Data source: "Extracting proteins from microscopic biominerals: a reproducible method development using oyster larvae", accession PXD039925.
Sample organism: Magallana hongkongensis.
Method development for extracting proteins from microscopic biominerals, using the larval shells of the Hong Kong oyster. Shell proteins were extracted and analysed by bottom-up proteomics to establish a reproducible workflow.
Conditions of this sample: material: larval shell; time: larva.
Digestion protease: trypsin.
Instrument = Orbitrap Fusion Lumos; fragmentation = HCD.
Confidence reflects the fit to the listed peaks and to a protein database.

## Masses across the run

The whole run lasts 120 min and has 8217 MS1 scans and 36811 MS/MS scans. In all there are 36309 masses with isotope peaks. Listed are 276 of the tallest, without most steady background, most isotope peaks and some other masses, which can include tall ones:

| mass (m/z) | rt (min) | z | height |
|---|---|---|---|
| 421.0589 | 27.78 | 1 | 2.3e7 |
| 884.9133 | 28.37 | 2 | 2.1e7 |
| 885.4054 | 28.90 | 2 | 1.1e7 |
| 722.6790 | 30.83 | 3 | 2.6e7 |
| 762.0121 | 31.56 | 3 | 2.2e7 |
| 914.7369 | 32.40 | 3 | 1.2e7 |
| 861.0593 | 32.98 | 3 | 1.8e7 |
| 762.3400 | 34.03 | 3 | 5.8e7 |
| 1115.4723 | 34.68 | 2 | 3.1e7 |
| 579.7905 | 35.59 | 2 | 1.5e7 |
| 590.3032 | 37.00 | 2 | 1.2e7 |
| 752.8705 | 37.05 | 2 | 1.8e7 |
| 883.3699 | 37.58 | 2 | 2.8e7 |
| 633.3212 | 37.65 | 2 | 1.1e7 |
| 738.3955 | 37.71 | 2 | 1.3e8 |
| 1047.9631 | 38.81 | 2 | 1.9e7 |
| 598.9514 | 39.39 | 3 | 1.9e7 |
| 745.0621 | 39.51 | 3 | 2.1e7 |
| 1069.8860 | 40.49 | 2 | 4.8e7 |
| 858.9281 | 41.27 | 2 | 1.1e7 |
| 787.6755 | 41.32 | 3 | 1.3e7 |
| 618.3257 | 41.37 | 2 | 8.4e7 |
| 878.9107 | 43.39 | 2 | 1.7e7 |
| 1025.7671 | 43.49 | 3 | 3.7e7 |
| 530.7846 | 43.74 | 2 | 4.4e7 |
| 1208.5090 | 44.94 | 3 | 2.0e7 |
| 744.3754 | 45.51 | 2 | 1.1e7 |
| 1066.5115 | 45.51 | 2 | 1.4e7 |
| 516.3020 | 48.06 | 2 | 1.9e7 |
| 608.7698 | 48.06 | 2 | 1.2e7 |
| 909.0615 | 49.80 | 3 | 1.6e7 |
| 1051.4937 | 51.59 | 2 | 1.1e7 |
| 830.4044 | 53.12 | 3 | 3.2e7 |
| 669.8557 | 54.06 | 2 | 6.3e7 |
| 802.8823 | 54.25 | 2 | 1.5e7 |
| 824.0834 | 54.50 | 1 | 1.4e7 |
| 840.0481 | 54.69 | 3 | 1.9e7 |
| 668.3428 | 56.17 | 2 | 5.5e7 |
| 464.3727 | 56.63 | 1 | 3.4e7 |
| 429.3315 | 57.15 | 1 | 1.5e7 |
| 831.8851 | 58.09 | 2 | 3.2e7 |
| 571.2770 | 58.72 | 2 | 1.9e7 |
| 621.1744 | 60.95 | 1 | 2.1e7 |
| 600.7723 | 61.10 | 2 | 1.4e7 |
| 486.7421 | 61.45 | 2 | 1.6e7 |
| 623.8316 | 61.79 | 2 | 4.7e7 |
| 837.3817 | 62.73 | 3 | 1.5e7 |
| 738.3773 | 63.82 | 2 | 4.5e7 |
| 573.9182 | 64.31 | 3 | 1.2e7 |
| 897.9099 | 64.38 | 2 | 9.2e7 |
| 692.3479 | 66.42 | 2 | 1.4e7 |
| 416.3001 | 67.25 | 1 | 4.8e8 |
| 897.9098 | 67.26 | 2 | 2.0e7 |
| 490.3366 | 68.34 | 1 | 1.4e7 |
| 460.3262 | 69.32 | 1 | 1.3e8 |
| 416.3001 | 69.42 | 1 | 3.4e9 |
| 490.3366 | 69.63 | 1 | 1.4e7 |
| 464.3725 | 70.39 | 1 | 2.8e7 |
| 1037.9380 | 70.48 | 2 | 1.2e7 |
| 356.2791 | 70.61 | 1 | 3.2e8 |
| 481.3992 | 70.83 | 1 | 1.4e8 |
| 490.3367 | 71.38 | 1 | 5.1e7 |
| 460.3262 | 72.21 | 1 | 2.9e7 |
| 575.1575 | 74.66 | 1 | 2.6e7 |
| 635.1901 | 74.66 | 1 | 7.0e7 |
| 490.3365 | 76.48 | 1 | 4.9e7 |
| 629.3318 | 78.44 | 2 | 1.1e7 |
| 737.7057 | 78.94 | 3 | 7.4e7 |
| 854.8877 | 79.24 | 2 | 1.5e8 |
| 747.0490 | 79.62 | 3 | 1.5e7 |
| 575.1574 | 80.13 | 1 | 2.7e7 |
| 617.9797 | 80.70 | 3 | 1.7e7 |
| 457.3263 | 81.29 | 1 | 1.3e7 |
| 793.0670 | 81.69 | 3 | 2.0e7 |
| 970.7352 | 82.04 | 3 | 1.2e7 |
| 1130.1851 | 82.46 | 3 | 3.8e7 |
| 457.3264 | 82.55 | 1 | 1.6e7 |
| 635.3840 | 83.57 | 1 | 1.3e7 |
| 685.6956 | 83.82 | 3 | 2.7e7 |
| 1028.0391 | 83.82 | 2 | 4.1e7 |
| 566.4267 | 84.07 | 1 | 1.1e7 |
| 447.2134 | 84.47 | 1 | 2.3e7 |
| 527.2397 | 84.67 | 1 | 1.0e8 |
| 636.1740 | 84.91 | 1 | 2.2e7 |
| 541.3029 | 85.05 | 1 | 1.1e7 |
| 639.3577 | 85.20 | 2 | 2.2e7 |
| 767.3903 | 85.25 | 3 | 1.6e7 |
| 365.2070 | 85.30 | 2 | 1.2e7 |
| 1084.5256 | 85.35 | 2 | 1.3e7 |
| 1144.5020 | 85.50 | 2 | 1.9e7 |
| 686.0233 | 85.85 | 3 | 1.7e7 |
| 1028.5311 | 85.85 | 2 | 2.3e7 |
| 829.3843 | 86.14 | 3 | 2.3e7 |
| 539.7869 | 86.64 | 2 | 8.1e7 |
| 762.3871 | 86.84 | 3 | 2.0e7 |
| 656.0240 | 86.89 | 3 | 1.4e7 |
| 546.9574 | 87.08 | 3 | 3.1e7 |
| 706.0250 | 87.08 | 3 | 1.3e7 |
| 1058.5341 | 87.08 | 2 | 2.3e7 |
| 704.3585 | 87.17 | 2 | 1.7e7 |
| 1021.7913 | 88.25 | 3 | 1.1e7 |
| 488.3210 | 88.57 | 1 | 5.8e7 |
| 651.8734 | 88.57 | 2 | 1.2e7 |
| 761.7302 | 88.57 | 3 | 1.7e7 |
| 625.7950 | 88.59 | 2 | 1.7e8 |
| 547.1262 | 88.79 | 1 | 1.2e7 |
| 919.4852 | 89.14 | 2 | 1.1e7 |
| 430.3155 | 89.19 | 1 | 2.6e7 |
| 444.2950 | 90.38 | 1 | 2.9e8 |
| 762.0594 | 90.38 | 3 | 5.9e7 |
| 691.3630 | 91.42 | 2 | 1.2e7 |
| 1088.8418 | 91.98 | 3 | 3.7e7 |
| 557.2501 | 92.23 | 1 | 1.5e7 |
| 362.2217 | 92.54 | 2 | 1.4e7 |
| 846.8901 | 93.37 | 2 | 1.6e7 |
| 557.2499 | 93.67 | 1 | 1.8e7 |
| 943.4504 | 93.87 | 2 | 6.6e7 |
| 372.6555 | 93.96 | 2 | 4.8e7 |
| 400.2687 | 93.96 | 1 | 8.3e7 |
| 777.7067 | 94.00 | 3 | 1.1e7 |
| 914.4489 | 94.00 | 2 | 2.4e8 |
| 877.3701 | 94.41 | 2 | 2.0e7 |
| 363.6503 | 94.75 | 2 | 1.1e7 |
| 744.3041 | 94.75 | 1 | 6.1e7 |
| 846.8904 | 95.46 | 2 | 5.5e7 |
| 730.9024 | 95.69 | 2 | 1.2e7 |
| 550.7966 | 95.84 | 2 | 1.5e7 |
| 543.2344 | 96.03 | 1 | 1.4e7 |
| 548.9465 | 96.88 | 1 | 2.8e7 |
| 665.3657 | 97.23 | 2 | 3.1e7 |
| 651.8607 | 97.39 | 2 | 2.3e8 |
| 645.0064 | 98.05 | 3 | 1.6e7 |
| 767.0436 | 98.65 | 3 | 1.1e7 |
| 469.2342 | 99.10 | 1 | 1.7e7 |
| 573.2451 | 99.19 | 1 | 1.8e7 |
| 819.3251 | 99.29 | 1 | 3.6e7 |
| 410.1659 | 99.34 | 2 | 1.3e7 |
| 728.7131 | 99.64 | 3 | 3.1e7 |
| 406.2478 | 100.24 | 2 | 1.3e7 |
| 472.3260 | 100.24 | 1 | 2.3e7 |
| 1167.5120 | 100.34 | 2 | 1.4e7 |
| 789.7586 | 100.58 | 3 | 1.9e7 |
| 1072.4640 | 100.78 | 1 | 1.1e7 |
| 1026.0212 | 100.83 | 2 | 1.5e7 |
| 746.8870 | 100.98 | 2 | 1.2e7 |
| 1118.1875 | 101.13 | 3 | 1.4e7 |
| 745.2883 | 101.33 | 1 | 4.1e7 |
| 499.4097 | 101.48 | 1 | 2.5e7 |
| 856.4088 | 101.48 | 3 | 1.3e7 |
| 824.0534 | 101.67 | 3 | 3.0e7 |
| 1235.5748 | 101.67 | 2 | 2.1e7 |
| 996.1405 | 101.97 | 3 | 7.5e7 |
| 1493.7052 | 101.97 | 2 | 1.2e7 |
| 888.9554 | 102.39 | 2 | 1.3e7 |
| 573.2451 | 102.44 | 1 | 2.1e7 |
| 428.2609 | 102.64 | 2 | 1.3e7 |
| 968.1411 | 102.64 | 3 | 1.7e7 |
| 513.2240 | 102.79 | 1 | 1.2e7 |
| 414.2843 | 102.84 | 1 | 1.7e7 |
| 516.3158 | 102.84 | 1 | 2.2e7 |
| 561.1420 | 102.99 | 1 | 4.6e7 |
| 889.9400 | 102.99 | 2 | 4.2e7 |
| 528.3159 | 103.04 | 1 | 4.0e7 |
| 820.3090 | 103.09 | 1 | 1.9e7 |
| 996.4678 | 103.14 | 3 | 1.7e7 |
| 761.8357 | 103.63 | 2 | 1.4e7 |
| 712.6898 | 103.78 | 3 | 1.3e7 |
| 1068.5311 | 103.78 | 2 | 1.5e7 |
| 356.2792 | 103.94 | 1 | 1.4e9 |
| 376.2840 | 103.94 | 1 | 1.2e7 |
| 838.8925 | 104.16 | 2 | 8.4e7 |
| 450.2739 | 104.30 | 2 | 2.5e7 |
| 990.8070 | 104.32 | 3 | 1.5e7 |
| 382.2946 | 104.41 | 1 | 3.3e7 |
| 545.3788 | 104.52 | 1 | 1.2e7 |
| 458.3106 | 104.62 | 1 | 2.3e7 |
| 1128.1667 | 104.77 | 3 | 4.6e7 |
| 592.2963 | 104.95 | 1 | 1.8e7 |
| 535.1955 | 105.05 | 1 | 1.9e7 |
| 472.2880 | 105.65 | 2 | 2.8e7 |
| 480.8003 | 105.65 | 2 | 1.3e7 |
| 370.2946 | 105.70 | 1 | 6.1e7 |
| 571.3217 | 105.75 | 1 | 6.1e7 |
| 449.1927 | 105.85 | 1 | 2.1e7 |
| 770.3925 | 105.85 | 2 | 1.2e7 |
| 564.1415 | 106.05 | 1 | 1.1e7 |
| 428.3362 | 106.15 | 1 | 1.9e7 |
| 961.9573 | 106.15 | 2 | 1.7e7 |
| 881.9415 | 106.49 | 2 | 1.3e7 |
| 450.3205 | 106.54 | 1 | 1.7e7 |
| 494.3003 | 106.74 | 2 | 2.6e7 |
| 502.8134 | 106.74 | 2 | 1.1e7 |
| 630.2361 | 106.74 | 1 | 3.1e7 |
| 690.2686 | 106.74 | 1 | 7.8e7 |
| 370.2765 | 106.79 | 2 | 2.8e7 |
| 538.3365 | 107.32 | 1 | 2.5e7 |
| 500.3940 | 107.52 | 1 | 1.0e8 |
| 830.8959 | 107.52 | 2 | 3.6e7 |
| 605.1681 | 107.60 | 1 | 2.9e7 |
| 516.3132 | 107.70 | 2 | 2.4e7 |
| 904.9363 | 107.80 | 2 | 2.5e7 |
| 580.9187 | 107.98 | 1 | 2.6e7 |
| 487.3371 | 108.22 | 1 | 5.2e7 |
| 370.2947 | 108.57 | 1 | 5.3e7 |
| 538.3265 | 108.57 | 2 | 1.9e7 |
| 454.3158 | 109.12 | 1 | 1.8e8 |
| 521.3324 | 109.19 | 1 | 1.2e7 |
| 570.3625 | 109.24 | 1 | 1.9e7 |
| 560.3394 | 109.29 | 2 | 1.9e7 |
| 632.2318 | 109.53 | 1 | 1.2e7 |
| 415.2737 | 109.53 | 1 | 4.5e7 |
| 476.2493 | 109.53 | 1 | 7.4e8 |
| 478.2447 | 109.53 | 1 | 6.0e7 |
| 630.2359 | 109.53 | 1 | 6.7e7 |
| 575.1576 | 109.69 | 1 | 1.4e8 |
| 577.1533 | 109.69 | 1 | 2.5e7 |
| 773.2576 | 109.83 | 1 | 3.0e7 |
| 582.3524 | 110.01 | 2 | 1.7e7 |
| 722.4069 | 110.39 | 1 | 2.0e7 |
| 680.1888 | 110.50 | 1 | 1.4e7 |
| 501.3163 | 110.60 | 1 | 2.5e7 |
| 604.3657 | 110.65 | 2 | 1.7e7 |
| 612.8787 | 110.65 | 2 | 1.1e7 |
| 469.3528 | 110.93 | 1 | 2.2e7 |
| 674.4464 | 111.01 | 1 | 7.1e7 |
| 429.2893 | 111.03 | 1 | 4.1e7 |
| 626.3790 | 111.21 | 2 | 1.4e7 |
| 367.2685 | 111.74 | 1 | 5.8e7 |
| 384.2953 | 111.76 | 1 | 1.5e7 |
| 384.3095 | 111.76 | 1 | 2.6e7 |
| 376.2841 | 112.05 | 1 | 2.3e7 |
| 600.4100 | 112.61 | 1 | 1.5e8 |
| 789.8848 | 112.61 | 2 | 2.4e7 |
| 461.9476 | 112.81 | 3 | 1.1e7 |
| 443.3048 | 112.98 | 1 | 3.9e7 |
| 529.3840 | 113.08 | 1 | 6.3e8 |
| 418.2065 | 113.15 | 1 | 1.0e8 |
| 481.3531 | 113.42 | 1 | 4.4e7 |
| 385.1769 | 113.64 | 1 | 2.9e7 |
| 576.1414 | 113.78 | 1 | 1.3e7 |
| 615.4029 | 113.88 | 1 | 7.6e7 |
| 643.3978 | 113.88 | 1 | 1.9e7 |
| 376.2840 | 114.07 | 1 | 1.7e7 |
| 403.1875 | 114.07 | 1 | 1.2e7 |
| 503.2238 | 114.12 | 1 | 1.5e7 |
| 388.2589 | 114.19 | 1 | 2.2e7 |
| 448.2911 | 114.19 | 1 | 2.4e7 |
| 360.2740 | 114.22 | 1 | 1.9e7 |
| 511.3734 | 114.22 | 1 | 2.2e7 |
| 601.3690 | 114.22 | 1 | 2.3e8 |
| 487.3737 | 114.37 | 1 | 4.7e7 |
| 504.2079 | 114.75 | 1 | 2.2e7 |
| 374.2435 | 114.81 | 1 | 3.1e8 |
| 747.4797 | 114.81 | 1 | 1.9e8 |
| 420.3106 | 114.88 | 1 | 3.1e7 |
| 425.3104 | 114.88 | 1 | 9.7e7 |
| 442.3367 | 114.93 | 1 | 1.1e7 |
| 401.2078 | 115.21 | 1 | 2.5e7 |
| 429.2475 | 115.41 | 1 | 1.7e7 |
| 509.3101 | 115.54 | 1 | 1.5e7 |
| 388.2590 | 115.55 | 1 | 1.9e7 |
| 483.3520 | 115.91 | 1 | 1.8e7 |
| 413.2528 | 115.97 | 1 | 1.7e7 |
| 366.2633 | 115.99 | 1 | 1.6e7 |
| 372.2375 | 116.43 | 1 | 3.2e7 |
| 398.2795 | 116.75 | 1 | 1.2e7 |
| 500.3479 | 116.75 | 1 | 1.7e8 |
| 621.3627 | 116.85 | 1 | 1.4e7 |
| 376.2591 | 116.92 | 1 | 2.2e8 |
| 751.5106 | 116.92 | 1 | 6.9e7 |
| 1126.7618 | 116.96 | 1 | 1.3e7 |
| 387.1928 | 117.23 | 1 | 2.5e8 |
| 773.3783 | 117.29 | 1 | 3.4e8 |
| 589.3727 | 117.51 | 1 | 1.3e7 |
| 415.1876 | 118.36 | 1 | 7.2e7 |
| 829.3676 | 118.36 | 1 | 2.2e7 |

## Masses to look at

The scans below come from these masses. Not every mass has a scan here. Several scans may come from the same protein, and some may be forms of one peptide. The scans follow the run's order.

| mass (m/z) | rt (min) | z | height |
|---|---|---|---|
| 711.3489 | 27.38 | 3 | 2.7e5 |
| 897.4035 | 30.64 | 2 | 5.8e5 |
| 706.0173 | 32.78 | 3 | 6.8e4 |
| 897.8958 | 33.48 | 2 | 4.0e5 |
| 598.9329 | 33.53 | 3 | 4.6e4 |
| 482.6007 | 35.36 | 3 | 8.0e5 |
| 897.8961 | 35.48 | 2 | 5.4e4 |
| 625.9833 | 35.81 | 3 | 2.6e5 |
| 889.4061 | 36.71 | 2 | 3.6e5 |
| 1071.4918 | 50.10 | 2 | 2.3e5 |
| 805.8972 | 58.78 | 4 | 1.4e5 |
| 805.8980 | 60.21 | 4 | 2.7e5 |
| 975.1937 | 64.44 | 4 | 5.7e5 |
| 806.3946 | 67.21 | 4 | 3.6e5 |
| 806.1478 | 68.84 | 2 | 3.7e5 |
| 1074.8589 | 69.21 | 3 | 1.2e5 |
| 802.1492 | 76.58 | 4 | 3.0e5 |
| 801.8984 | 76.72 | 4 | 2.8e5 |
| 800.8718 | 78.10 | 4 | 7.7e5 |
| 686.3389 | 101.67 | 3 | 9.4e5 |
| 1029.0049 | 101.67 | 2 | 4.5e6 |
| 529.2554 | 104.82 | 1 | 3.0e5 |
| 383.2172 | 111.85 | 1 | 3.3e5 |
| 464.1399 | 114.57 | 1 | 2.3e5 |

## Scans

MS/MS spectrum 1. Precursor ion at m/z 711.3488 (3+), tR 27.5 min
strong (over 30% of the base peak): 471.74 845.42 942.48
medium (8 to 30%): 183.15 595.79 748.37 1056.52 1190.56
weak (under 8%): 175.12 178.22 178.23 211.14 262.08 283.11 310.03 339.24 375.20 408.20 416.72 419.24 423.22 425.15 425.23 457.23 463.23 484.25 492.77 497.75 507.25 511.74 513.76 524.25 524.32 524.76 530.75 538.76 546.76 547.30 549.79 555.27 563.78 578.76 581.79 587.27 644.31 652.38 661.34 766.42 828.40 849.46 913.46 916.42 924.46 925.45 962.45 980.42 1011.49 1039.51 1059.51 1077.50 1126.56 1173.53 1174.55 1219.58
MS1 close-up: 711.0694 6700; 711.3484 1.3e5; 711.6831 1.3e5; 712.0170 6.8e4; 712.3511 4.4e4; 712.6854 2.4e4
Best hit: PLKGQQNM(+15.99)YNPPSNQPFR (prob. 0.99)
Assigned peaks:
175.12  y1
419.24  y3
547.30  y4
661.34  y5
748.37  y6
845.42  y7
423.22  y7^2+
942.48  y8
471.74  y8^2+
1056.52  y9
1219.58  y10
211.14  b2
339.24  b3
524.32  b5
652.38  b6
766.42  b7
913.46  b8
457.23  b8^2+
538.76  b9^2+
1190.56  b10
595.79  b10^2+
644.31  b11^2+
828.40  y7-NH3
924.46  y8-H2O
925.45  y8-NH3
463.23  y8-NH3^2+
375.20  b7-NH3^2+
849.46  b8-CH4SO
1126.56  b10-CH4SO
1173.53  b10-NH3
587.27  b10-NH3^2+
183.15  a2
262.08  internal NM(+15.99)
425.15  internal NM(+15.99)Y
524.25  internal PPSNQ

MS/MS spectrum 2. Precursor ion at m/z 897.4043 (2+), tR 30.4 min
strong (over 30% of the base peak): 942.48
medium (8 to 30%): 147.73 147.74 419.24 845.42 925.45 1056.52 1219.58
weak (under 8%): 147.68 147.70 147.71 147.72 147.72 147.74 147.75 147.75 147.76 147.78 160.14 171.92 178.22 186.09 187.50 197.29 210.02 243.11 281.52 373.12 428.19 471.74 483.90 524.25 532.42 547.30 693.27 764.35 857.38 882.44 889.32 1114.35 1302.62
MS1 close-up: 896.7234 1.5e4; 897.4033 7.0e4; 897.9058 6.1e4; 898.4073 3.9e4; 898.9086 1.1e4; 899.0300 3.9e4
Against scan 1, this peptide measures about 338.23 Da lighter. The peaks in common include that scan's y3, y4, y7, y8, y8^2+, y9 and y10. Shifted by that mass: that scan's b5 to 186.09 (b2 here), b7 to 428.19 (b4 here).
Best hit: GQQNM(+15.99)YNPPSNQPFR (prob. 0.99)
Assigned peaks:
419.24  y3
547.30  y4
845.42  y7
942.48  y8
471.74  y8^2+
1056.52  y9
1219.58  y10
186.09  b2
428.19  b4
925.45  y8-NH3
1302.62  y11-CH4SO
243.11  internal QN
524.25  internal PPSNQ

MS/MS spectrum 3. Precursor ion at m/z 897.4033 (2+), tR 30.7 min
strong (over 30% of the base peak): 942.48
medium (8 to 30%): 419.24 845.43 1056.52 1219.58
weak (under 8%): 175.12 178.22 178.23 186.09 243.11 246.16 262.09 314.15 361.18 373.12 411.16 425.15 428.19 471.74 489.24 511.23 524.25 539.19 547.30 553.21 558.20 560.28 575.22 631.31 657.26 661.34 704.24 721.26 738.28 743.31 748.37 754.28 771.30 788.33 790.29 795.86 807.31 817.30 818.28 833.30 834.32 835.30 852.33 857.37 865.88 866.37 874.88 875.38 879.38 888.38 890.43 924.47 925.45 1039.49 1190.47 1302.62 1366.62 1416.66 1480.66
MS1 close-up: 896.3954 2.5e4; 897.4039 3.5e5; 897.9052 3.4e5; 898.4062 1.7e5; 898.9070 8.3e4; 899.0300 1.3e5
Same precursor as scan 2 and at about the same time. The peaks in common include that scan's b4, y3, y4, y7, y8, y8^2+, y9 and y10.
Best hit: GQQNM(+15.99)YNPPSNQPFR (prob. 0.99)
Assigned peaks:
175.12  y1
419.24  y3
547.30  y4
661.34  y5
748.37  y6
845.43  y7
942.48  y8
471.74  y8^2+
1056.52  y9
1219.58  y10
1366.62  y11
1480.66  y12
186.09  b2
314.15  b3
428.19  b4
575.22  b5
738.28  b6
852.33  b7
924.47  y8-H2O
925.45  y8-NH3
1039.49  y9-NH3
1302.62  y11-CH4SO
1416.66  y12-CH4SO
795.86  y13-H2O^2+
411.16  b4-NH3
511.23  b5-CH4SO
558.20  b5-NH3
721.26  b6-NH3
788.33  b7-CH4SO
834.32  b7-H2O
835.30  b7-NH3
243.11  internal QN
262.09  internal NM(+15.99)
425.15  internal NM(+15.99)Y
524.25  internal PPSNQ
539.19  internal NM(+15.99)YN
553.21  internal QNM(+15.99)Y

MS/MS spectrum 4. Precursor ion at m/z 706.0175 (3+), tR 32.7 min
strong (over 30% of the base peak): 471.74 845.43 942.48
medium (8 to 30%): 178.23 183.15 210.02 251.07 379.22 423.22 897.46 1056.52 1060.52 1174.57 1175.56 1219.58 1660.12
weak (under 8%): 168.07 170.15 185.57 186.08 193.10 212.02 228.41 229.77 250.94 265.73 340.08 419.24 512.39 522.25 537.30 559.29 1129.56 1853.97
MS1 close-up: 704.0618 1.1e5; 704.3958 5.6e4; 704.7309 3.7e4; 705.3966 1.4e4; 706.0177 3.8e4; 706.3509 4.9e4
Relative to scan 1, the neutral mass is about 15.99 Da lighter. Recurring here: that scan's y3, y7, y7^2+, y8, y8^2+, y9 and y10. Shifted by that mass: that scan's b8 to 897.46, b10 to 1174.57.
Best hit: PLKGQQNMYNPPSNQPFR (prob. 0.90)
Assigned peaks:
419.24  y3
845.43  y7
423.22  y7^2+
942.48  y8
471.74  y8^2+
1056.52  y9
1219.58  y10
897.46  b8
1060.52  b9
1174.57  b10
522.25  b9-NH3^2+
183.15  a2
1175.56  b10 M+1

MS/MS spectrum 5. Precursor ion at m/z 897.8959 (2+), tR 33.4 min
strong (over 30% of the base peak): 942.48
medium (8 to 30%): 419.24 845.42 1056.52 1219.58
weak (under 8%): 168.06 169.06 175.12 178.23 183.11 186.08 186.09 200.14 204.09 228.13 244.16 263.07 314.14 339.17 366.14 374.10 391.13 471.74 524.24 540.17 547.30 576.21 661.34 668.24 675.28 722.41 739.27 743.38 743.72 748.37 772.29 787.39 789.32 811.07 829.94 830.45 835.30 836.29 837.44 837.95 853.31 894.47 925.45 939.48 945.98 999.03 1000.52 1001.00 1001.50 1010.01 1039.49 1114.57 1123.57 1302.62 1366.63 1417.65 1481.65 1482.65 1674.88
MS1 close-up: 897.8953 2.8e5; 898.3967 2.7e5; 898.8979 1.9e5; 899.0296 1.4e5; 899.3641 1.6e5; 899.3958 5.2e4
Compared with scan 2, the neutral mass is about 0.98 Da heavier. The peaks in common include that scan's b2, y3, y4, y7, y8, y8^2+, y9 and y10.
Best hit: GQQN(+0.98)M(+15.99)YNPPSNQPFR (prob. 0.99)
Assigned peaks:
175.12  y1
419.24  y3
547.30  y4
661.34  y5
748.37  y6
845.42  y7
942.48  y8
471.74  y8^2+
1056.52  y9
1219.58  y10
1481.65  y12
186.09  b2
314.14  b3
576.21  b5
739.27  b6
853.31  b7
925.45  y8-NH3
1039.49  y9-NH3
1302.62  y11-CH4SO
1417.65  y12-CH4SO
169.06  b2-NH3
675.28  b6-CH4SO
789.32  b7-CH4SO
835.30  b7-H2O
836.29  b7-NH3
263.07  internal N(+0.98)M(+15.99)
391.13  internal QN(+0.98)M(+15.99)
524.24  internal PPSNQ
540.17  internal N(+0.98)M(+15.99)YN
1482.65  y12 M+1

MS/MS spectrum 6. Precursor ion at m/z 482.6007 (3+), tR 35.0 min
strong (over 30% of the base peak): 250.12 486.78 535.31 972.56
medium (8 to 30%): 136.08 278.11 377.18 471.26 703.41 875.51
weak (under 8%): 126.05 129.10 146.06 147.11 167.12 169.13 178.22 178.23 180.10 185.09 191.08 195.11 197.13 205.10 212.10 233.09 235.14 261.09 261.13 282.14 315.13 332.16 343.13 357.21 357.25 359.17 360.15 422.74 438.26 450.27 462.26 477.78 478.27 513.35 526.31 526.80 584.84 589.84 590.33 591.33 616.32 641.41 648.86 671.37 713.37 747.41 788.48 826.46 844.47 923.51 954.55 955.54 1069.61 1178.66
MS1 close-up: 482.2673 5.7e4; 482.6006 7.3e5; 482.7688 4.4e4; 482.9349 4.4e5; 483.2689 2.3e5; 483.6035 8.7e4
Best hit: NYVPPSFQRPLK (prob. 0.99)
Assigned peaks:
147.11  y1
357.25  y3
513.35  y4
641.41  y5
788.48  y6
875.51  y7
438.26  y7^2+
972.56  y8
486.78  y8^2+
1069.61  y9
535.31  y9^2+
357.21  y9^3+
584.84  y10^2+
278.11  b2
377.18  b3
129.10  y1-H2O
954.55  y8-H2O
955.54  y8-NH3
477.78  y8-H2O^2+
478.27  y8-NH3^2+
526.31  y9-H2O^2+
526.80  y9-NH3^2+
261.09  b2-NH3
359.17  b3-H2O
360.15  b3-NH3
250.12  a2
167.12  internal PP-CO
169.13  internal VP-CO
185.09  internal PS
195.11  internal PP
197.13  internal VP
282.14  internal PPS
332.16  internal PSF
616.32  internal PSFQR
713.37  internal PPSFQR
136.08  Y immonium

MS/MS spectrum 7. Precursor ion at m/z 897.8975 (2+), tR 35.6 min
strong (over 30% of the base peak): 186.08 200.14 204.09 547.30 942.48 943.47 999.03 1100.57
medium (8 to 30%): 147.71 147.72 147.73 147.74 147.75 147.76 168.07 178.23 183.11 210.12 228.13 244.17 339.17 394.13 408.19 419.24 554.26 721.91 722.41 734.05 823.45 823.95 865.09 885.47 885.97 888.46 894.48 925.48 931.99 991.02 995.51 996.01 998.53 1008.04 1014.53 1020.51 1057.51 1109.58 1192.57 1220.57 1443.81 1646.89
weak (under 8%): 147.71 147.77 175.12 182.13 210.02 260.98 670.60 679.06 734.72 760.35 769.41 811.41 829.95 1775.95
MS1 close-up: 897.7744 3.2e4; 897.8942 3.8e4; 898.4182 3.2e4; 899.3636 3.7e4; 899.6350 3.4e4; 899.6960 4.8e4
The same precursor as scan 5, but 2 min later. A modification may sit on another residue here, which would move the fragments between the two sites. Recurring here: scan 5's y1, y3 and y4.
Best hit: GQQNM(+15.99)YNPPSN(+0.98)QPFR (prob. 0.60) / GQQNM(+15.99)YN(+0.98)PPSNQPFR (prob. 0.05)
The peaks do not settle the modification site.
Assigned peaks, assuming the first:
175.12  y1
419.24  y3
547.30  y4
943.47  y8
1057.51  y9
1220.57  y10

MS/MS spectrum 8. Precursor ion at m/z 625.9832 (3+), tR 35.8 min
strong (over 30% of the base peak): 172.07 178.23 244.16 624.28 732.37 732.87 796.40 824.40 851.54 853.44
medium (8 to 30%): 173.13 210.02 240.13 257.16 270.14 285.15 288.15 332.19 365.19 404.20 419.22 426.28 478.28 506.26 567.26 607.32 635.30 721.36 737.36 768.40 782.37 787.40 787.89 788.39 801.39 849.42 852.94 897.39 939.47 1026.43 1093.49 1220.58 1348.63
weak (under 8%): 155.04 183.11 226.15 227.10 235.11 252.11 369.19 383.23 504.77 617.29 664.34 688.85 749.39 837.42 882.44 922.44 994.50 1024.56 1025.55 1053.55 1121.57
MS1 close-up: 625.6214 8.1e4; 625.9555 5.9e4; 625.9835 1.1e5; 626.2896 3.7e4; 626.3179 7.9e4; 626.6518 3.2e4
Best hit: GNIQSRPEGISLGYC(+57.02)PK (prob. 0.99)
Assigned peaks:
244.16  y2
404.20  y3
567.26  y4
624.28  y5
737.36  y6
369.19  y6^2+
824.40  y7
994.50  y9
688.85  y12^2+
732.37  y13^2+
796.40  y14^2+
852.94  y15^2+
172.07  b2
285.15  b3
882.44  b8
939.47  b9
226.15  y2-H2O
787.40  y14-H2O^2+
787.89  y14-NH3^2+
155.04  b2-NH3
922.44  b9-NH3
1121.57  b11-H2O
257.16  a3
227.10  internal PE
732.87  y13^2+ M+1
788.39  y14-NH3^2+ M+1
853.44  y15^2+ M+1

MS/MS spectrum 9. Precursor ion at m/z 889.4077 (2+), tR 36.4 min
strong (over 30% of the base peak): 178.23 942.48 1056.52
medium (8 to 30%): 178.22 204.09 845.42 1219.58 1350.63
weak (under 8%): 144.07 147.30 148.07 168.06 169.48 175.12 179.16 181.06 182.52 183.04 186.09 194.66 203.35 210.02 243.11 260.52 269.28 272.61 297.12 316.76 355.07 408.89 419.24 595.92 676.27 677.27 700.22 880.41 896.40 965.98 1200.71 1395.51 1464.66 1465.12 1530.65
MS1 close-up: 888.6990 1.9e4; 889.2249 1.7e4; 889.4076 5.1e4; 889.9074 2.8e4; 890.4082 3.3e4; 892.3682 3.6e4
Relative to scan 3, the neutral mass is about 15.99 Da lighter. Recurring here: that scan's b2, y1, y3, y7, y8, y9 and y10. Moved by the same mass: scan 3's y11 to 1350.63, y12 to 1464.66.
Best hit: GQQNMYNPPSNQPFR (prob. 0.99)
Assigned peaks:
175.12  y1
419.24  y3
845.42  y7
942.48  y8
1056.52  y9
1219.58  y10
1350.63  y11
1464.66  y12
186.09  b2
297.12  b3-NH3
880.41  p-H2O^2+
243.11  internal QN

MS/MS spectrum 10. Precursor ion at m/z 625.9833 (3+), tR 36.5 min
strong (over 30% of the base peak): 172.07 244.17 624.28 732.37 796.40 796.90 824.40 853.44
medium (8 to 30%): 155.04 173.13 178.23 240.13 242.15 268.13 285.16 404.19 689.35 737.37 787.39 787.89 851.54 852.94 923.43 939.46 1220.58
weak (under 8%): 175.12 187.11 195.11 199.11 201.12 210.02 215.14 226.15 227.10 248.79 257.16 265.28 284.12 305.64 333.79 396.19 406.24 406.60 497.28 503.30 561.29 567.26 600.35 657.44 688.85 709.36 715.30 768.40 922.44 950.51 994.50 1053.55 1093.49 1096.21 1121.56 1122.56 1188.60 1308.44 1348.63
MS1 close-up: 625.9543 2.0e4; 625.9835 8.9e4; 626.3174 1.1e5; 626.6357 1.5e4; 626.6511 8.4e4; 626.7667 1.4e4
Same precursor as scan 8. Shared peaks include scan 8's y5, y6, y7, y9, y12^2+, y13^2+, y14^2+ and y15^2+.
Best hit: GNIQSRPEGISLGYC(+57.02)PK (prob. 0.99)
Assigned peaks:
244.17  y2
404.19  y3
567.26  y4
624.28  y5
737.37  y6
824.40  y7
994.50  y9
1220.58  y11
688.85  y12^2+
732.37  y13^2+
796.40  y14^2+
852.94  y15^2+
172.07  b2
285.16  b3
939.46  b9
226.15  y2-H2O
787.39  y14-H2O^2+
787.89  y14-NH3^2+
155.04  b2-NH3
268.13  b3-NH3
396.19  b4-NH3
922.44  b9-NH3
1121.56  b11-H2O
561.29  b11-H2O^2+
257.16  a3
173.13  internal IS-CO
199.11  internal PE-CO
201.12  internal IS
227.10  internal PE
242.15  internal IQ
284.12  internal PEG
689.35  y12^2+ M+1
796.90  y14^2+ M+1
853.44  y15^2+ M+1
1122.56  b11-H2O M+1

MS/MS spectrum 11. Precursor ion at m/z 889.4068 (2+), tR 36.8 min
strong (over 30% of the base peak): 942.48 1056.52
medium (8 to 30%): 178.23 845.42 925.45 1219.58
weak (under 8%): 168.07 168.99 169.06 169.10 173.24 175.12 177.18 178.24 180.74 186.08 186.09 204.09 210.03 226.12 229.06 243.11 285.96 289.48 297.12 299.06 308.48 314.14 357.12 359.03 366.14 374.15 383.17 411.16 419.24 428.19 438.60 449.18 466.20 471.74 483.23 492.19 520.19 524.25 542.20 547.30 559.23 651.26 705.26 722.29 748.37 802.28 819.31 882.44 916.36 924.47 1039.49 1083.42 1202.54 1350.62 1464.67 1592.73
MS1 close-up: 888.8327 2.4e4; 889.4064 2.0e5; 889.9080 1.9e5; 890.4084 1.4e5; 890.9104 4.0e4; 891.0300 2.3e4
The same precursor as scan 9 and at about the same time. Shared peaks include that scan's y1, y3, y7, y8, y9, y10, y11 and y12.
Best hit: GQQNMYNPPSNQPFR (prob. 0.99)
Assigned peaks:
175.12  y1
419.24  y3
547.30  y4
748.37  y6
845.42  y7
942.48  y8
471.74  y8^2+
1056.52  y9
1219.58  y10
1350.62  y11
1464.67  y12
1592.73  y13
186.09  b2
314.14  b3
428.19  b4
559.23  b5
722.29  b6
924.47  y8-H2O
925.45  y8-NH3
1039.49  y9-NH3
1202.54  y10-NH3
169.06  b2-NH3
297.12  b3-NH3
411.16  b4-NH3
542.20  b5-NH3
705.26  b6-NH3
819.31  b7-NH3
916.36  b8-NH3
226.12  internal QP
243.11  internal QN
374.15  internal QNM
524.25  internal PPSNQ

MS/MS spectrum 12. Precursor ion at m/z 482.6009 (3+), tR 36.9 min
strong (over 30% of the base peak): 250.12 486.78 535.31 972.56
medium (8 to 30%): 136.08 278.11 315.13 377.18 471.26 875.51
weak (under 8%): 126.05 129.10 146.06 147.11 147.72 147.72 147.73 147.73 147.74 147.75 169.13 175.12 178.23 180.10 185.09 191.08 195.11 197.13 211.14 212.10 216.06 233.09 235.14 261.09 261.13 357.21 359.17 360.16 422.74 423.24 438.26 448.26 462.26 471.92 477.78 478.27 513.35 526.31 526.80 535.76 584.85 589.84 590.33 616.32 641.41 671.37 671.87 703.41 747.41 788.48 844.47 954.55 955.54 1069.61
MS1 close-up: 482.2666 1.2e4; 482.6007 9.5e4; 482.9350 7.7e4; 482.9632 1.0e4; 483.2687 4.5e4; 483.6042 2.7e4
Same precursor as scan 6, but 2 min later. Shared peaks include scan 6's y7, y7^2+, y8, y8^2+, y9, y9^2+, y9^3+ and y10^2+.
Best hit: NYVPPSFQRPLK (prob. 0.99)
Assigned peaks:
147.11  y1
513.35  y4
641.41  y5
788.48  y6
875.51  y7
438.26  y7^2+
972.56  y8
486.78  y8^2+
1069.61  y9
535.31  y9^2+
357.21  y9^3+
584.85  y10^2+
278.11  b2
377.18  b3
129.10  y1-H2O
954.55  y8-H2O
955.54  y8-NH3
477.78  y8-H2O^2+
478.27  y8-NH3^2+
526.31  y9-H2O^2+
526.80  y9-NH3^2+
261.09  b2-NH3
359.17  b3-H2O
360.16  b3-NH3
250.12  a2
169.13  internal VP-CO
185.09  internal PS
195.11  internal PP
197.13  internal VP
211.14  internal PL
616.32  internal PSFQR
136.08  Y immonium

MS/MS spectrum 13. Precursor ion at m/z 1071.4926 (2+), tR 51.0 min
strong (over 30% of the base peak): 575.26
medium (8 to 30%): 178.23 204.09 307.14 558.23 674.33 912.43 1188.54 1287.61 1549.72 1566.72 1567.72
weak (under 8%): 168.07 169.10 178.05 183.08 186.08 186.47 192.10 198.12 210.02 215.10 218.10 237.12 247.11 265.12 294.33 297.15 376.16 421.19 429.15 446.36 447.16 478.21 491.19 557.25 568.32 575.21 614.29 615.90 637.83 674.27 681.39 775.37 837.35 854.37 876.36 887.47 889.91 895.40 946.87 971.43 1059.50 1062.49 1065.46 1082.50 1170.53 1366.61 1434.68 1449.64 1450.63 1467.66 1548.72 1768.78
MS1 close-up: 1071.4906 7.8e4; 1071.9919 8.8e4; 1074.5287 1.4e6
Best hit: YTVDNNFVEFHTVPGNC(+57.02)K as its M+1 isotope (prob. 0.99)
Assigned peaks:
307.14  y2
421.19  y3
478.21  y4
575.26  y5
674.33  y6
775.37  y7
912.43  y8
1059.50  y9
1188.54  y10
1287.61  y11
1434.68  y12
1548.72  y13
265.12  b2
854.37  b7
1366.61  b11
1467.66  b12
1566.72  b13
558.23  y5-NH3
895.40  y8-NH3
1170.53  y10-H2O
247.11  b2-H2O
1449.64  b12-H2O
1450.63  b12-NH3
237.12  a2
215.10  internal VD
376.16  internal NNF
491.19  internal DNNF
1549.72  y13 M+1
1567.72  b13 M+1

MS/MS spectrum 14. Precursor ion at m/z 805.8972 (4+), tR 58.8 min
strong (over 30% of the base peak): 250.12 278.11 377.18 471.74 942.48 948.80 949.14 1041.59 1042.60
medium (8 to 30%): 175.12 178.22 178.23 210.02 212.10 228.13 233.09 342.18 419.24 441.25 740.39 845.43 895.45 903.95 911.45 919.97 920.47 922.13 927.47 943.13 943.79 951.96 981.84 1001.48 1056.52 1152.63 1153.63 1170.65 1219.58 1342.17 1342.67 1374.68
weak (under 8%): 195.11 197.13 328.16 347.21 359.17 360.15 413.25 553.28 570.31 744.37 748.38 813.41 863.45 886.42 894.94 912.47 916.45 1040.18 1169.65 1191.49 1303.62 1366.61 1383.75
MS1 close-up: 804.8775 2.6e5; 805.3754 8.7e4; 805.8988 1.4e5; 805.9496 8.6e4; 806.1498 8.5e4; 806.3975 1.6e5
Relative to scan 1, the neutral mass is about 1088.54 Da heavier. Shared peaks include scan 1's y1, y3, y6, y7, y8, y8^2+, y9 and y10.
Best hit: NYVPPSFQRPLKGQQNM(+15.99)YNPPSNQPFR (prob. 0.90)
Assigned peaks:
175.12  y1
419.24  y3
748.38  y6
845.43  y7
942.48  y8
471.74  y8^2+
1056.52  y9
1219.58  y10
1366.61  y11
916.45  y23^3+
948.80  y24^3+
278.11  b2
377.18  b3
359.17  b3-H2O
360.15  b3-NH3
553.28  b5-H2O
250.12  a2
949.14  y24^3+ M+1

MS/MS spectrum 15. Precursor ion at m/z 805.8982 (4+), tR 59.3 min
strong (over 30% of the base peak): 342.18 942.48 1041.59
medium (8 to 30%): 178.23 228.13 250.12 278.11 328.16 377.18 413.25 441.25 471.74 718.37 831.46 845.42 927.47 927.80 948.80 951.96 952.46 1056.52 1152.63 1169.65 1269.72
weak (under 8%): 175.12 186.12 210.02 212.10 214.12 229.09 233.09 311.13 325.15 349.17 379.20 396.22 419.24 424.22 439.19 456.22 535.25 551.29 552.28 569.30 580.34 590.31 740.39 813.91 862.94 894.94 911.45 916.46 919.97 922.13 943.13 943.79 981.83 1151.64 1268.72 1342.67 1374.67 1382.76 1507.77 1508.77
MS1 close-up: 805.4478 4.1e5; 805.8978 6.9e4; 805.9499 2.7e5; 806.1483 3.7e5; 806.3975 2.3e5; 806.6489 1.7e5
The same precursor as scan 14. Recurring here: that scan's y1, y3, y7, y8, y8^2+, y9, y23^3+ and y24^3+.
Best hit: NYVPPSFQRPLKGQQNM(+15.99)YNPPSNQPFR (prob. 0.90)
Assigned peaks:
175.12  y1
419.24  y3
845.42  y7
942.48  y8
471.74  y8^2+
1056.52  y9
916.46  y23^3+
948.80  y24^3+
981.83  y25^3+
278.11  b2
377.18  b3
456.22  b4-H2O
250.12  a2

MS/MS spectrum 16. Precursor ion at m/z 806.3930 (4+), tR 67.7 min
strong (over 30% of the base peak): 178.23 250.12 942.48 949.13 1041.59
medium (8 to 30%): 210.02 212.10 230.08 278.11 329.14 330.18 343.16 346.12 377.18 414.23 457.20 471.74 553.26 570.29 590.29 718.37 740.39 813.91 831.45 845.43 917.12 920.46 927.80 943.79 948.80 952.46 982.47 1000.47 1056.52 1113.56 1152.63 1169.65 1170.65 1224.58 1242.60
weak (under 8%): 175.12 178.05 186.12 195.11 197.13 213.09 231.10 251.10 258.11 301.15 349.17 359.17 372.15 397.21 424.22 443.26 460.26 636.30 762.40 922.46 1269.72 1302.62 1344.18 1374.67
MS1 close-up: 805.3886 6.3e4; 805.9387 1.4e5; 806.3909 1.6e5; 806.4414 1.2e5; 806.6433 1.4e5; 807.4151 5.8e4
Best hit: NYVPPSFQRPLKGQQ(+0.98)NM(+15.99)YNPPSNQPFR as its M+1 isotope (prob. 0.45) / NYVPPSFQRPLKGQ(+0.98)QNM(+15.99)YNPPSNQPFR as its M+1 isotope (prob. 0.40)
Assigned peaks, assuming the first:
175.12  y1
845.43  y7
942.48  y8
471.74  y8^2+
1056.52  y9
1374.67  y23^2+
949.13  y24^3+
278.11  b2
377.18  b3
1302.62  y11-CH4SO
359.17  b3-H2O
457.20  b4-NH3
250.12  a2
372.15  internal QQ(+0.98)N

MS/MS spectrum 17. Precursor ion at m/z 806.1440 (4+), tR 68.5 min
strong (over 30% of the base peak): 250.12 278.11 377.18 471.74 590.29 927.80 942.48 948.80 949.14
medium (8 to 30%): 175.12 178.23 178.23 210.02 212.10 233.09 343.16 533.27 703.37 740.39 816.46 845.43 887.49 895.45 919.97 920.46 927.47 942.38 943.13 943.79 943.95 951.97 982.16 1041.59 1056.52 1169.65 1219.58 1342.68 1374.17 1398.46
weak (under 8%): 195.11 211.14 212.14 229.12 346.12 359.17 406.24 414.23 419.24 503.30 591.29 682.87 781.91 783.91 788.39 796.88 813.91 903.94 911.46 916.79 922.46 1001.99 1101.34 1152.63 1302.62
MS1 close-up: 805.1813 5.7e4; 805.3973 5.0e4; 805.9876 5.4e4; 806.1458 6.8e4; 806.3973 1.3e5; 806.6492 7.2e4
Best hit: NYVPPSFQRPLKGQQN(+0.98)M(+15.99)YNPPSNQPFR (prob. 0.35) / NYVPPSFQRPLKGQQ(+0.98)NM(+15.99)YNPPSNQPFR (prob. 0.20) / NYVPPSFQRPLKGQ(+0.98)QNM(+15.99)YNPPSNQPFR (prob. 0.15) / NYVPPSFQ(+0.98)RPLKGQQNM(+15.99)YNPPSNQPFR (prob. 0.15)
The peaks do not settle the modification site.
Assigned peaks, assuming the first:
175.12  y1
419.24  y3
845.43  y7
942.48  y8
471.74  y8^2+
1056.52  y9
1219.58  y10
916.79  y23^3+
949.14  y24^3+
982.16  y25^3+
278.11  b2
377.18  b3
1001.99  b17^2+
1302.62  y11-CH4SO
359.17  b3-H2O
919.97  b16-NH3^2+
250.12  a2
195.11  internal PP
211.14  internal PL
212.10  internal NP
920.46  b16-NH3^2+ M+1

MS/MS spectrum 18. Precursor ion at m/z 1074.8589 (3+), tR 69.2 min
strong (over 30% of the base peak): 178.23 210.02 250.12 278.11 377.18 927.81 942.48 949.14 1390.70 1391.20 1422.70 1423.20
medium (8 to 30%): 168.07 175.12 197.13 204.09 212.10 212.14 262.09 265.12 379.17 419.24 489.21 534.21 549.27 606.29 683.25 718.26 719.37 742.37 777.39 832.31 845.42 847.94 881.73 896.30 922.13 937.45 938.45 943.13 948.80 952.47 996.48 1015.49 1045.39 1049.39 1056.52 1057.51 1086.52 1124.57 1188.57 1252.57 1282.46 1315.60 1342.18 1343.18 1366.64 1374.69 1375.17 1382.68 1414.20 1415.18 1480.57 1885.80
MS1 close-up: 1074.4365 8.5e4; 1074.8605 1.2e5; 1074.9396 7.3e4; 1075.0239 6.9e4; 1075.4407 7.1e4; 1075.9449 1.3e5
Best hit: NYVPPSFQRPLKGQQN(+0.98)M(+15.99)YNPPSNQPFR as its M+1 isotope (prob. 0.45) / NYVPPSFQRPLKGQQNM(+15.99)YN(+0.98)PPSNQPFR as its M+1 isotope (prob. 0.10) / NYVPPSFQRPLKGQQ(+0.98)NM(+15.99)YNPPSNQPFR as its M+1 isotope (prob. 0.10) / NYVPPSFQRPLKGQ(+0.98)QNM(+15.99)YNPPSNQPFR as its M+1 isotope (prob. 0.10)
Assigned peaks, assuming the first:
175.12  y1
419.24  y3
845.42  y7
942.48  y8
1056.52  y9
1423.20  y24^2+
949.14  y24^3+
278.11  b2
377.18  b3
1391.20  y24-CH4SO^2+
1414.20  y24-H2O^2+
250.12  a2

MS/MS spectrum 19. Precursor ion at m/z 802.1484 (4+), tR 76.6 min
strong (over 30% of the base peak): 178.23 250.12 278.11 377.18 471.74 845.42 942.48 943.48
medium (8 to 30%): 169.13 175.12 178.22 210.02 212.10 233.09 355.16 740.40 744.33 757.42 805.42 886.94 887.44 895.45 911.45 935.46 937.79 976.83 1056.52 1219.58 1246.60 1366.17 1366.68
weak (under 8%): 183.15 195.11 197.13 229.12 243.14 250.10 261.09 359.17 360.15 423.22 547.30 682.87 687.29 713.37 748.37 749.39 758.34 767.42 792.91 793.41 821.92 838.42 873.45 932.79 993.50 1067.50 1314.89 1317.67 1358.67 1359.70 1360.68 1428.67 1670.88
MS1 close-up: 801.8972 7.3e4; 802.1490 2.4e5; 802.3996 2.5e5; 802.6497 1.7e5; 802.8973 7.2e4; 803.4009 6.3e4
Best hit: NYVPPSFQRPLKGQQNMYNPPSNQPFR as its M+1 isotope (prob. 0.90)
Assigned peaks:
175.12  y1
547.30  y4
748.37  y6
845.42  y7
423.22  y7^2+
942.48  y8
471.74  y8^2+
1056.52  y9
1219.58  y10
1366.17  y23^2+
943.48  y24^3+
278.11  b2
377.18  b3
993.50  b17^2+
261.09  b2-NH3
359.17  b3-H2O
360.15  b3-NH3
250.12  a2
169.13  internal VP-CO
195.11  internal PP
197.13  internal VP
212.10  internal NP
713.37  internal PPSFQR
1366.68  y23^2+ M+1

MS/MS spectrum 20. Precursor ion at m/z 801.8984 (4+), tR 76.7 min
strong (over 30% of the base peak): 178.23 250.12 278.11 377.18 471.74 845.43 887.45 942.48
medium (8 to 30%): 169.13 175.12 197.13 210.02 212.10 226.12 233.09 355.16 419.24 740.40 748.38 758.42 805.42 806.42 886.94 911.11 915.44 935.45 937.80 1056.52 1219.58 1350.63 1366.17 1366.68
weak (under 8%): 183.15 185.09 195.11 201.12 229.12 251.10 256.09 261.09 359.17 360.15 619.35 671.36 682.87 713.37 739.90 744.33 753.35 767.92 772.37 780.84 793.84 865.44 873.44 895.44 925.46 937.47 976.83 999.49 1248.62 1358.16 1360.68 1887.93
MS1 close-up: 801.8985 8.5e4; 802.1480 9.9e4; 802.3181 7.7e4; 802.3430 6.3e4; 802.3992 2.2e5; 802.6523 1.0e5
Against scan 14, this peptide measures about 16.00 Da lighter. The peaks in common include that scan's y1, y3, y6, y7, y8, y8^2+, y9 and y10. Moved by the same mass, divided by the ion's charge: scan 14's y11 to 1350.63, y23^3+ to 911.11.
Best hit: NYVPPSFQRPLKGQQNMYNPPSNQPFR (prob. 0.90)
Assigned peaks:
175.12  y1
419.24  y3
748.38  y6
845.43  y7
942.48  y8
471.74  y8^2+
1056.52  y9
1219.58  y10
1350.63  y11
1366.17  y23^2+
911.11  y23^3+
278.11  b2
377.18  b3
925.46  y8-NH3
261.09  b2-NH3
359.17  b3-H2O
360.15  b3-NH3
915.44  b8-H2O
250.12  a2
169.13  internal VP-CO
185.09  internal PS
195.11  internal PP
197.13  internal VP
212.10  internal NP
226.12  internal QP
713.37  internal PPSFQR
1366.68  y23^2+ M+1

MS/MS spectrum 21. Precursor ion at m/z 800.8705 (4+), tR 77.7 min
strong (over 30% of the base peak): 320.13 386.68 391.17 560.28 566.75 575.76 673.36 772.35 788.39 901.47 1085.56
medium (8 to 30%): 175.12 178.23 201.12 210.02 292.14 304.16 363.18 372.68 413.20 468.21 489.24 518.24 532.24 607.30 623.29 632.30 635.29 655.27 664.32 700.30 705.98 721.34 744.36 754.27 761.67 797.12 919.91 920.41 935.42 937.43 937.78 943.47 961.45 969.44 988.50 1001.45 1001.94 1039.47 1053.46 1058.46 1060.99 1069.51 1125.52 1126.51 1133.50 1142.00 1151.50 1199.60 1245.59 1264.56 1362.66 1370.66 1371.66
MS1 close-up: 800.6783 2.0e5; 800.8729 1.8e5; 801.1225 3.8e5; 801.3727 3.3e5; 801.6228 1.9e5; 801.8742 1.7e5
Best hit: (-17.03)-QAHAPFHYQSLVGNC(+57.02)HGNNPSIDIAANER (prob. 0.99)
Assigned peaks:
175.12  y1
304.16  y2
489.24  y4
560.28  y5
673.36  y6
788.39  y7
901.47  y8
988.50  y9
1085.56  y10
1199.60  y11
1370.66  y13
919.91  y17^2+
969.44  y18^2+
1069.51  y20^2+
937.43  y25^3+
320.13  b3
391.17  b4
635.29  b6
772.35  b7
386.68  b7^2+
935.42  b8
468.21  b8^2+
532.24  b9^2+
575.76  b10^2+
632.30  b11^2+
1362.66  b12
1001.45  b18^2+
1058.46  b19^2+
705.98  b19^3+
1264.56  b23^2+
1060.99  y20-NH3^2+
566.75  b10-H2O^2+
1245.59  b11-H2O
623.29  b11-H2O^2+
1142.00  b21-NH3^2+
292.14  a3
363.18  a4
607.30  a6
744.36  a7
201.12  internal SL
413.20  internal PSID
920.41  y17^2+ M+1
1001.94  b18^2+ M+1
1371.66  y13 M+1

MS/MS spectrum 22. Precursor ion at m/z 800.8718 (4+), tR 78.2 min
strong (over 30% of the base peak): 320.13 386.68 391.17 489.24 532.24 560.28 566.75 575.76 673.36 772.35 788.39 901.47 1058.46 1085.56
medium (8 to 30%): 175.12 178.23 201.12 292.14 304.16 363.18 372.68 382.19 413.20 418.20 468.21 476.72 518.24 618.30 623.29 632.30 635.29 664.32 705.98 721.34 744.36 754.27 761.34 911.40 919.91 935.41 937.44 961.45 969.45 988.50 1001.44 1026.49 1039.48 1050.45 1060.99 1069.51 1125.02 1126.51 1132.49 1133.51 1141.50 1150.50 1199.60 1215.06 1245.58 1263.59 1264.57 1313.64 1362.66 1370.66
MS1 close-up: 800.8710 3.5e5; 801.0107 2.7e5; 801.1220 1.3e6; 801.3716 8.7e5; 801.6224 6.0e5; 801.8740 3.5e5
The same precursor as scan 21 and at about the same time. The peaks in common include that scan's y9, y10, y11, y13, y17^2+, y18^2+, y20^2+ and y25^3+.
Best hit: (-17.03)-QAHAPFHYQSLVGNC(+57.02)HGNNPSIDIAANER (prob. 0.99)
Assigned peaks:
175.12  y1
304.16  y2
418.20  y3
489.24  y4
560.28  y5
673.36  y6
788.39  y7
901.47  y8
988.50  y9
1085.56  y10
1199.60  y11
1313.64  y12
1370.66  y13
919.91  y17^2+
969.45  y18^2+
1069.51  y20^2+
1215.06  y22^2+
937.44  y25^3+
320.13  b3
391.17  b4
635.29  b6
772.35  b7
386.68  b7^2+
935.41  b8
468.21  b8^2+
532.24  b9^2+
1150.50  b10
575.76  b10^2+
1263.59  b11
632.30  b11^2+
1362.66  b12
1001.44  b18^2+
1058.46  b19^2+
705.98  b19^3+
1264.57  b23^2+
911.40  y17-NH3^2+
1060.99  y20-NH3^2+
1125.02  y21-NH3^2+
1132.49  b10-H2O
566.75  b10-H2O^2+
1245.58  b11-H2O
623.29  b11-H2O^2+
1141.50  b21-H2O^2+
292.14  a3
363.18  a4
744.36  a7
201.12  internal SL
382.19  internal PFH
413.20  internal PSID

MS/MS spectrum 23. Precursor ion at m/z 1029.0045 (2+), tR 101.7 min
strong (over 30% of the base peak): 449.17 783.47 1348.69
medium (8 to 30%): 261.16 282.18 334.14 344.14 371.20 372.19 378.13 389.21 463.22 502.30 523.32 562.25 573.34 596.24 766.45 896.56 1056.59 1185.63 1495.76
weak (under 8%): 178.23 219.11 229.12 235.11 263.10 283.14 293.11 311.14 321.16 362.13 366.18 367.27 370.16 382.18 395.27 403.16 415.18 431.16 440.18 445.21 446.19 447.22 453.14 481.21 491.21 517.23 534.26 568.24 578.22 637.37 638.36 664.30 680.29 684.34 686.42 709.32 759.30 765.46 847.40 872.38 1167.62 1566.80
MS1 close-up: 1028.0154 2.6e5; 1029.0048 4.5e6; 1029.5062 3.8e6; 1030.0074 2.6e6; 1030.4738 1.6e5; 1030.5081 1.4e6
Best hit: IDDFAFYEC(+57.02)IPLAIQNK (prob. 0.99)
Assigned peaks:
261.16  y2
389.21  y3
502.30  y4
573.34  y5
686.42  y6
783.47  y7
896.56  y8
1056.59  y9
1185.63  y10
1348.69  y11
1495.76  y12
1566.80  y13
229.12  b2
344.14  b3
491.21  b4
562.25  b5
709.32  b6
872.38  b7
371.20  y3-H2O
372.19  y3-NH3
766.45  y7-NH3
1167.62  y10-H2O
463.22  a4
534.26  a5
219.11  internal FA
235.11  internal DF-CO
263.10  internal DF
282.18  internal PLA
283.14  internal FY-CO
293.11  internal YE
311.14  internal FY
334.14  internal DFA
366.18  internal FAF
378.13  internal DDF
382.18  internal AFY
395.27  internal IPLA
403.16  internal EC(+57.02)I
440.18  internal FYE
449.17  internal DDFA
453.14  internal YEC(+57.02)
481.21  internal DFAF
523.32  internal PLAIQ
637.37  internal PLAIQN

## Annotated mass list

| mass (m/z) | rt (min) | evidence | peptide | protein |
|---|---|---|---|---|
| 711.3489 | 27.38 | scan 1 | PLKGQQNM(+15.99)YNPPSNQPFR | Uncharacterized protein (A0A8W8L3U2) |
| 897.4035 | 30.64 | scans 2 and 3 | GQQNM(+15.99)YNPPSNQPFR | Uncharacterized protein (A0A8W8L3U2) |
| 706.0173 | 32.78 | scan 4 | PLKGQQNMYNPPSNQPFR | Uncharacterized protein (A0A8W8L3U2) |
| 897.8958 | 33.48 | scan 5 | GQQN(+0.98)M(+15.99)YNPPSNQPFR | Uncharacterized protein (A0A8W8L3U2) |
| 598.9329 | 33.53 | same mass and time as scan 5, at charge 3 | GQQN(+0.98)M(+15.99)YNPPSNQPFR | Uncharacterized protein (A0A8W8L3U2) |
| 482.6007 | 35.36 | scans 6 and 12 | NYVPPSFQRPLK | Uncharacterized protein (A0A8W8L3U2) |
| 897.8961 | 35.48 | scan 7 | GQQNM(+15.99)YNPPSN(+0.98)QPFR (uncertain) | Uncharacterized protein (A0A8W8L3U2), if the peptide is right |
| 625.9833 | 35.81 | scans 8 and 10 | GNIQSRPEGISLGYC(+57.02)PK | Uncharacterized protein (A0A8W8LAI1) |
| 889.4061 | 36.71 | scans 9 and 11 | GQQNMYNPPSNQPFR | Uncharacterized protein (A0A8W8L3U2) |
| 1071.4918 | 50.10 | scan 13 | YTVDNNFVEFHTVPGNC(+57.02)K as its M+1 isotope | Uncharacterized protein (A0A8W8L3U2) |
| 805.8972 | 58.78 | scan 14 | NYVPPSFQRPLKGQQNM(+15.99)YNPPSNQPFR | Uncharacterized protein (A0A8W8L3U2) |
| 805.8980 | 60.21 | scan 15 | NYVPPSFQRPLKGQQNM(+15.99)YNPPSNQPFR | Uncharacterized protein (A0A8W8L3U2) |
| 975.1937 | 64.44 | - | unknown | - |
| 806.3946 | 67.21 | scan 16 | NYVPPSFQRPLKGQQ(+0.98)NM(+15.99)YNPPSNQPFR as its M+1 isotope (uncertain) | Uncharacterized protein (A0A8W8L3U2) |
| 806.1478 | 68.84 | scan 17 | NYVPPSFQRPLKGQQN(+0.98)M(+15.99)YNPPSNQPFR (site uncertain) | Uncharacterized protein (A0A8W8L3U2) |
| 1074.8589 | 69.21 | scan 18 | NYVPPSFQRPLKGQQN(+0.98)M(+15.99)YNPPSNQPFR as its M+1 isotope (only a guess) | Uncharacterized protein (A0A8W8L3U2), if the peptide is right |
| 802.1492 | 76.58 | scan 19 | NYVPPSFQRPLKGQQNMYNPPSNQPFR as its M+1 isotope | Uncharacterized protein (A0A8W8L3U2) |
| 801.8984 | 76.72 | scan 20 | NYVPPSFQRPLKGQQNMYNPPSNQPFR | Uncharacterized protein (A0A8W8L3U2) |
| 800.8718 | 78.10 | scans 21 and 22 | (-17.03)-QAHAPFHYQSLVGNC(+57.02)HGNNPSIDIAANER | Uncharacterized protein (A0A8W8LAI1) |
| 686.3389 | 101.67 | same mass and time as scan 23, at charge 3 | IDDFAFYEC(+57.02)IPLAIQNK | Uncharacterized protein (A0A8W8LAI1) |
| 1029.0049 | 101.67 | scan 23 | IDDFAFYEC(+57.02)IPLAIQNK | Uncharacterized protein (A0A8W8LAI1) |
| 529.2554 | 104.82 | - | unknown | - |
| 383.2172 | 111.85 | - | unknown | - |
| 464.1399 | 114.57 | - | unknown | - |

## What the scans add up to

- Scans 1, 2, 3, 4, 5, 6, 9, 11, 12, 13, 14, 15, 16, 17, 19 and 20: 5 peptides of Uncharacterized protein (A0A8W8L3U2, Magallana gigas). These scans cover residues 183-209 and 391-408 of its 433 residues. Scans 7 and 18 may belong here too.
- Scans 8, 10, 21, 22 and 23: 3 peptides of Uncharacterized protein (A0A8W8LAI1, Magallana gigas). These scans cover residues 2365-2393, 2449-2465 and 2473-2489 of its 2493 residues.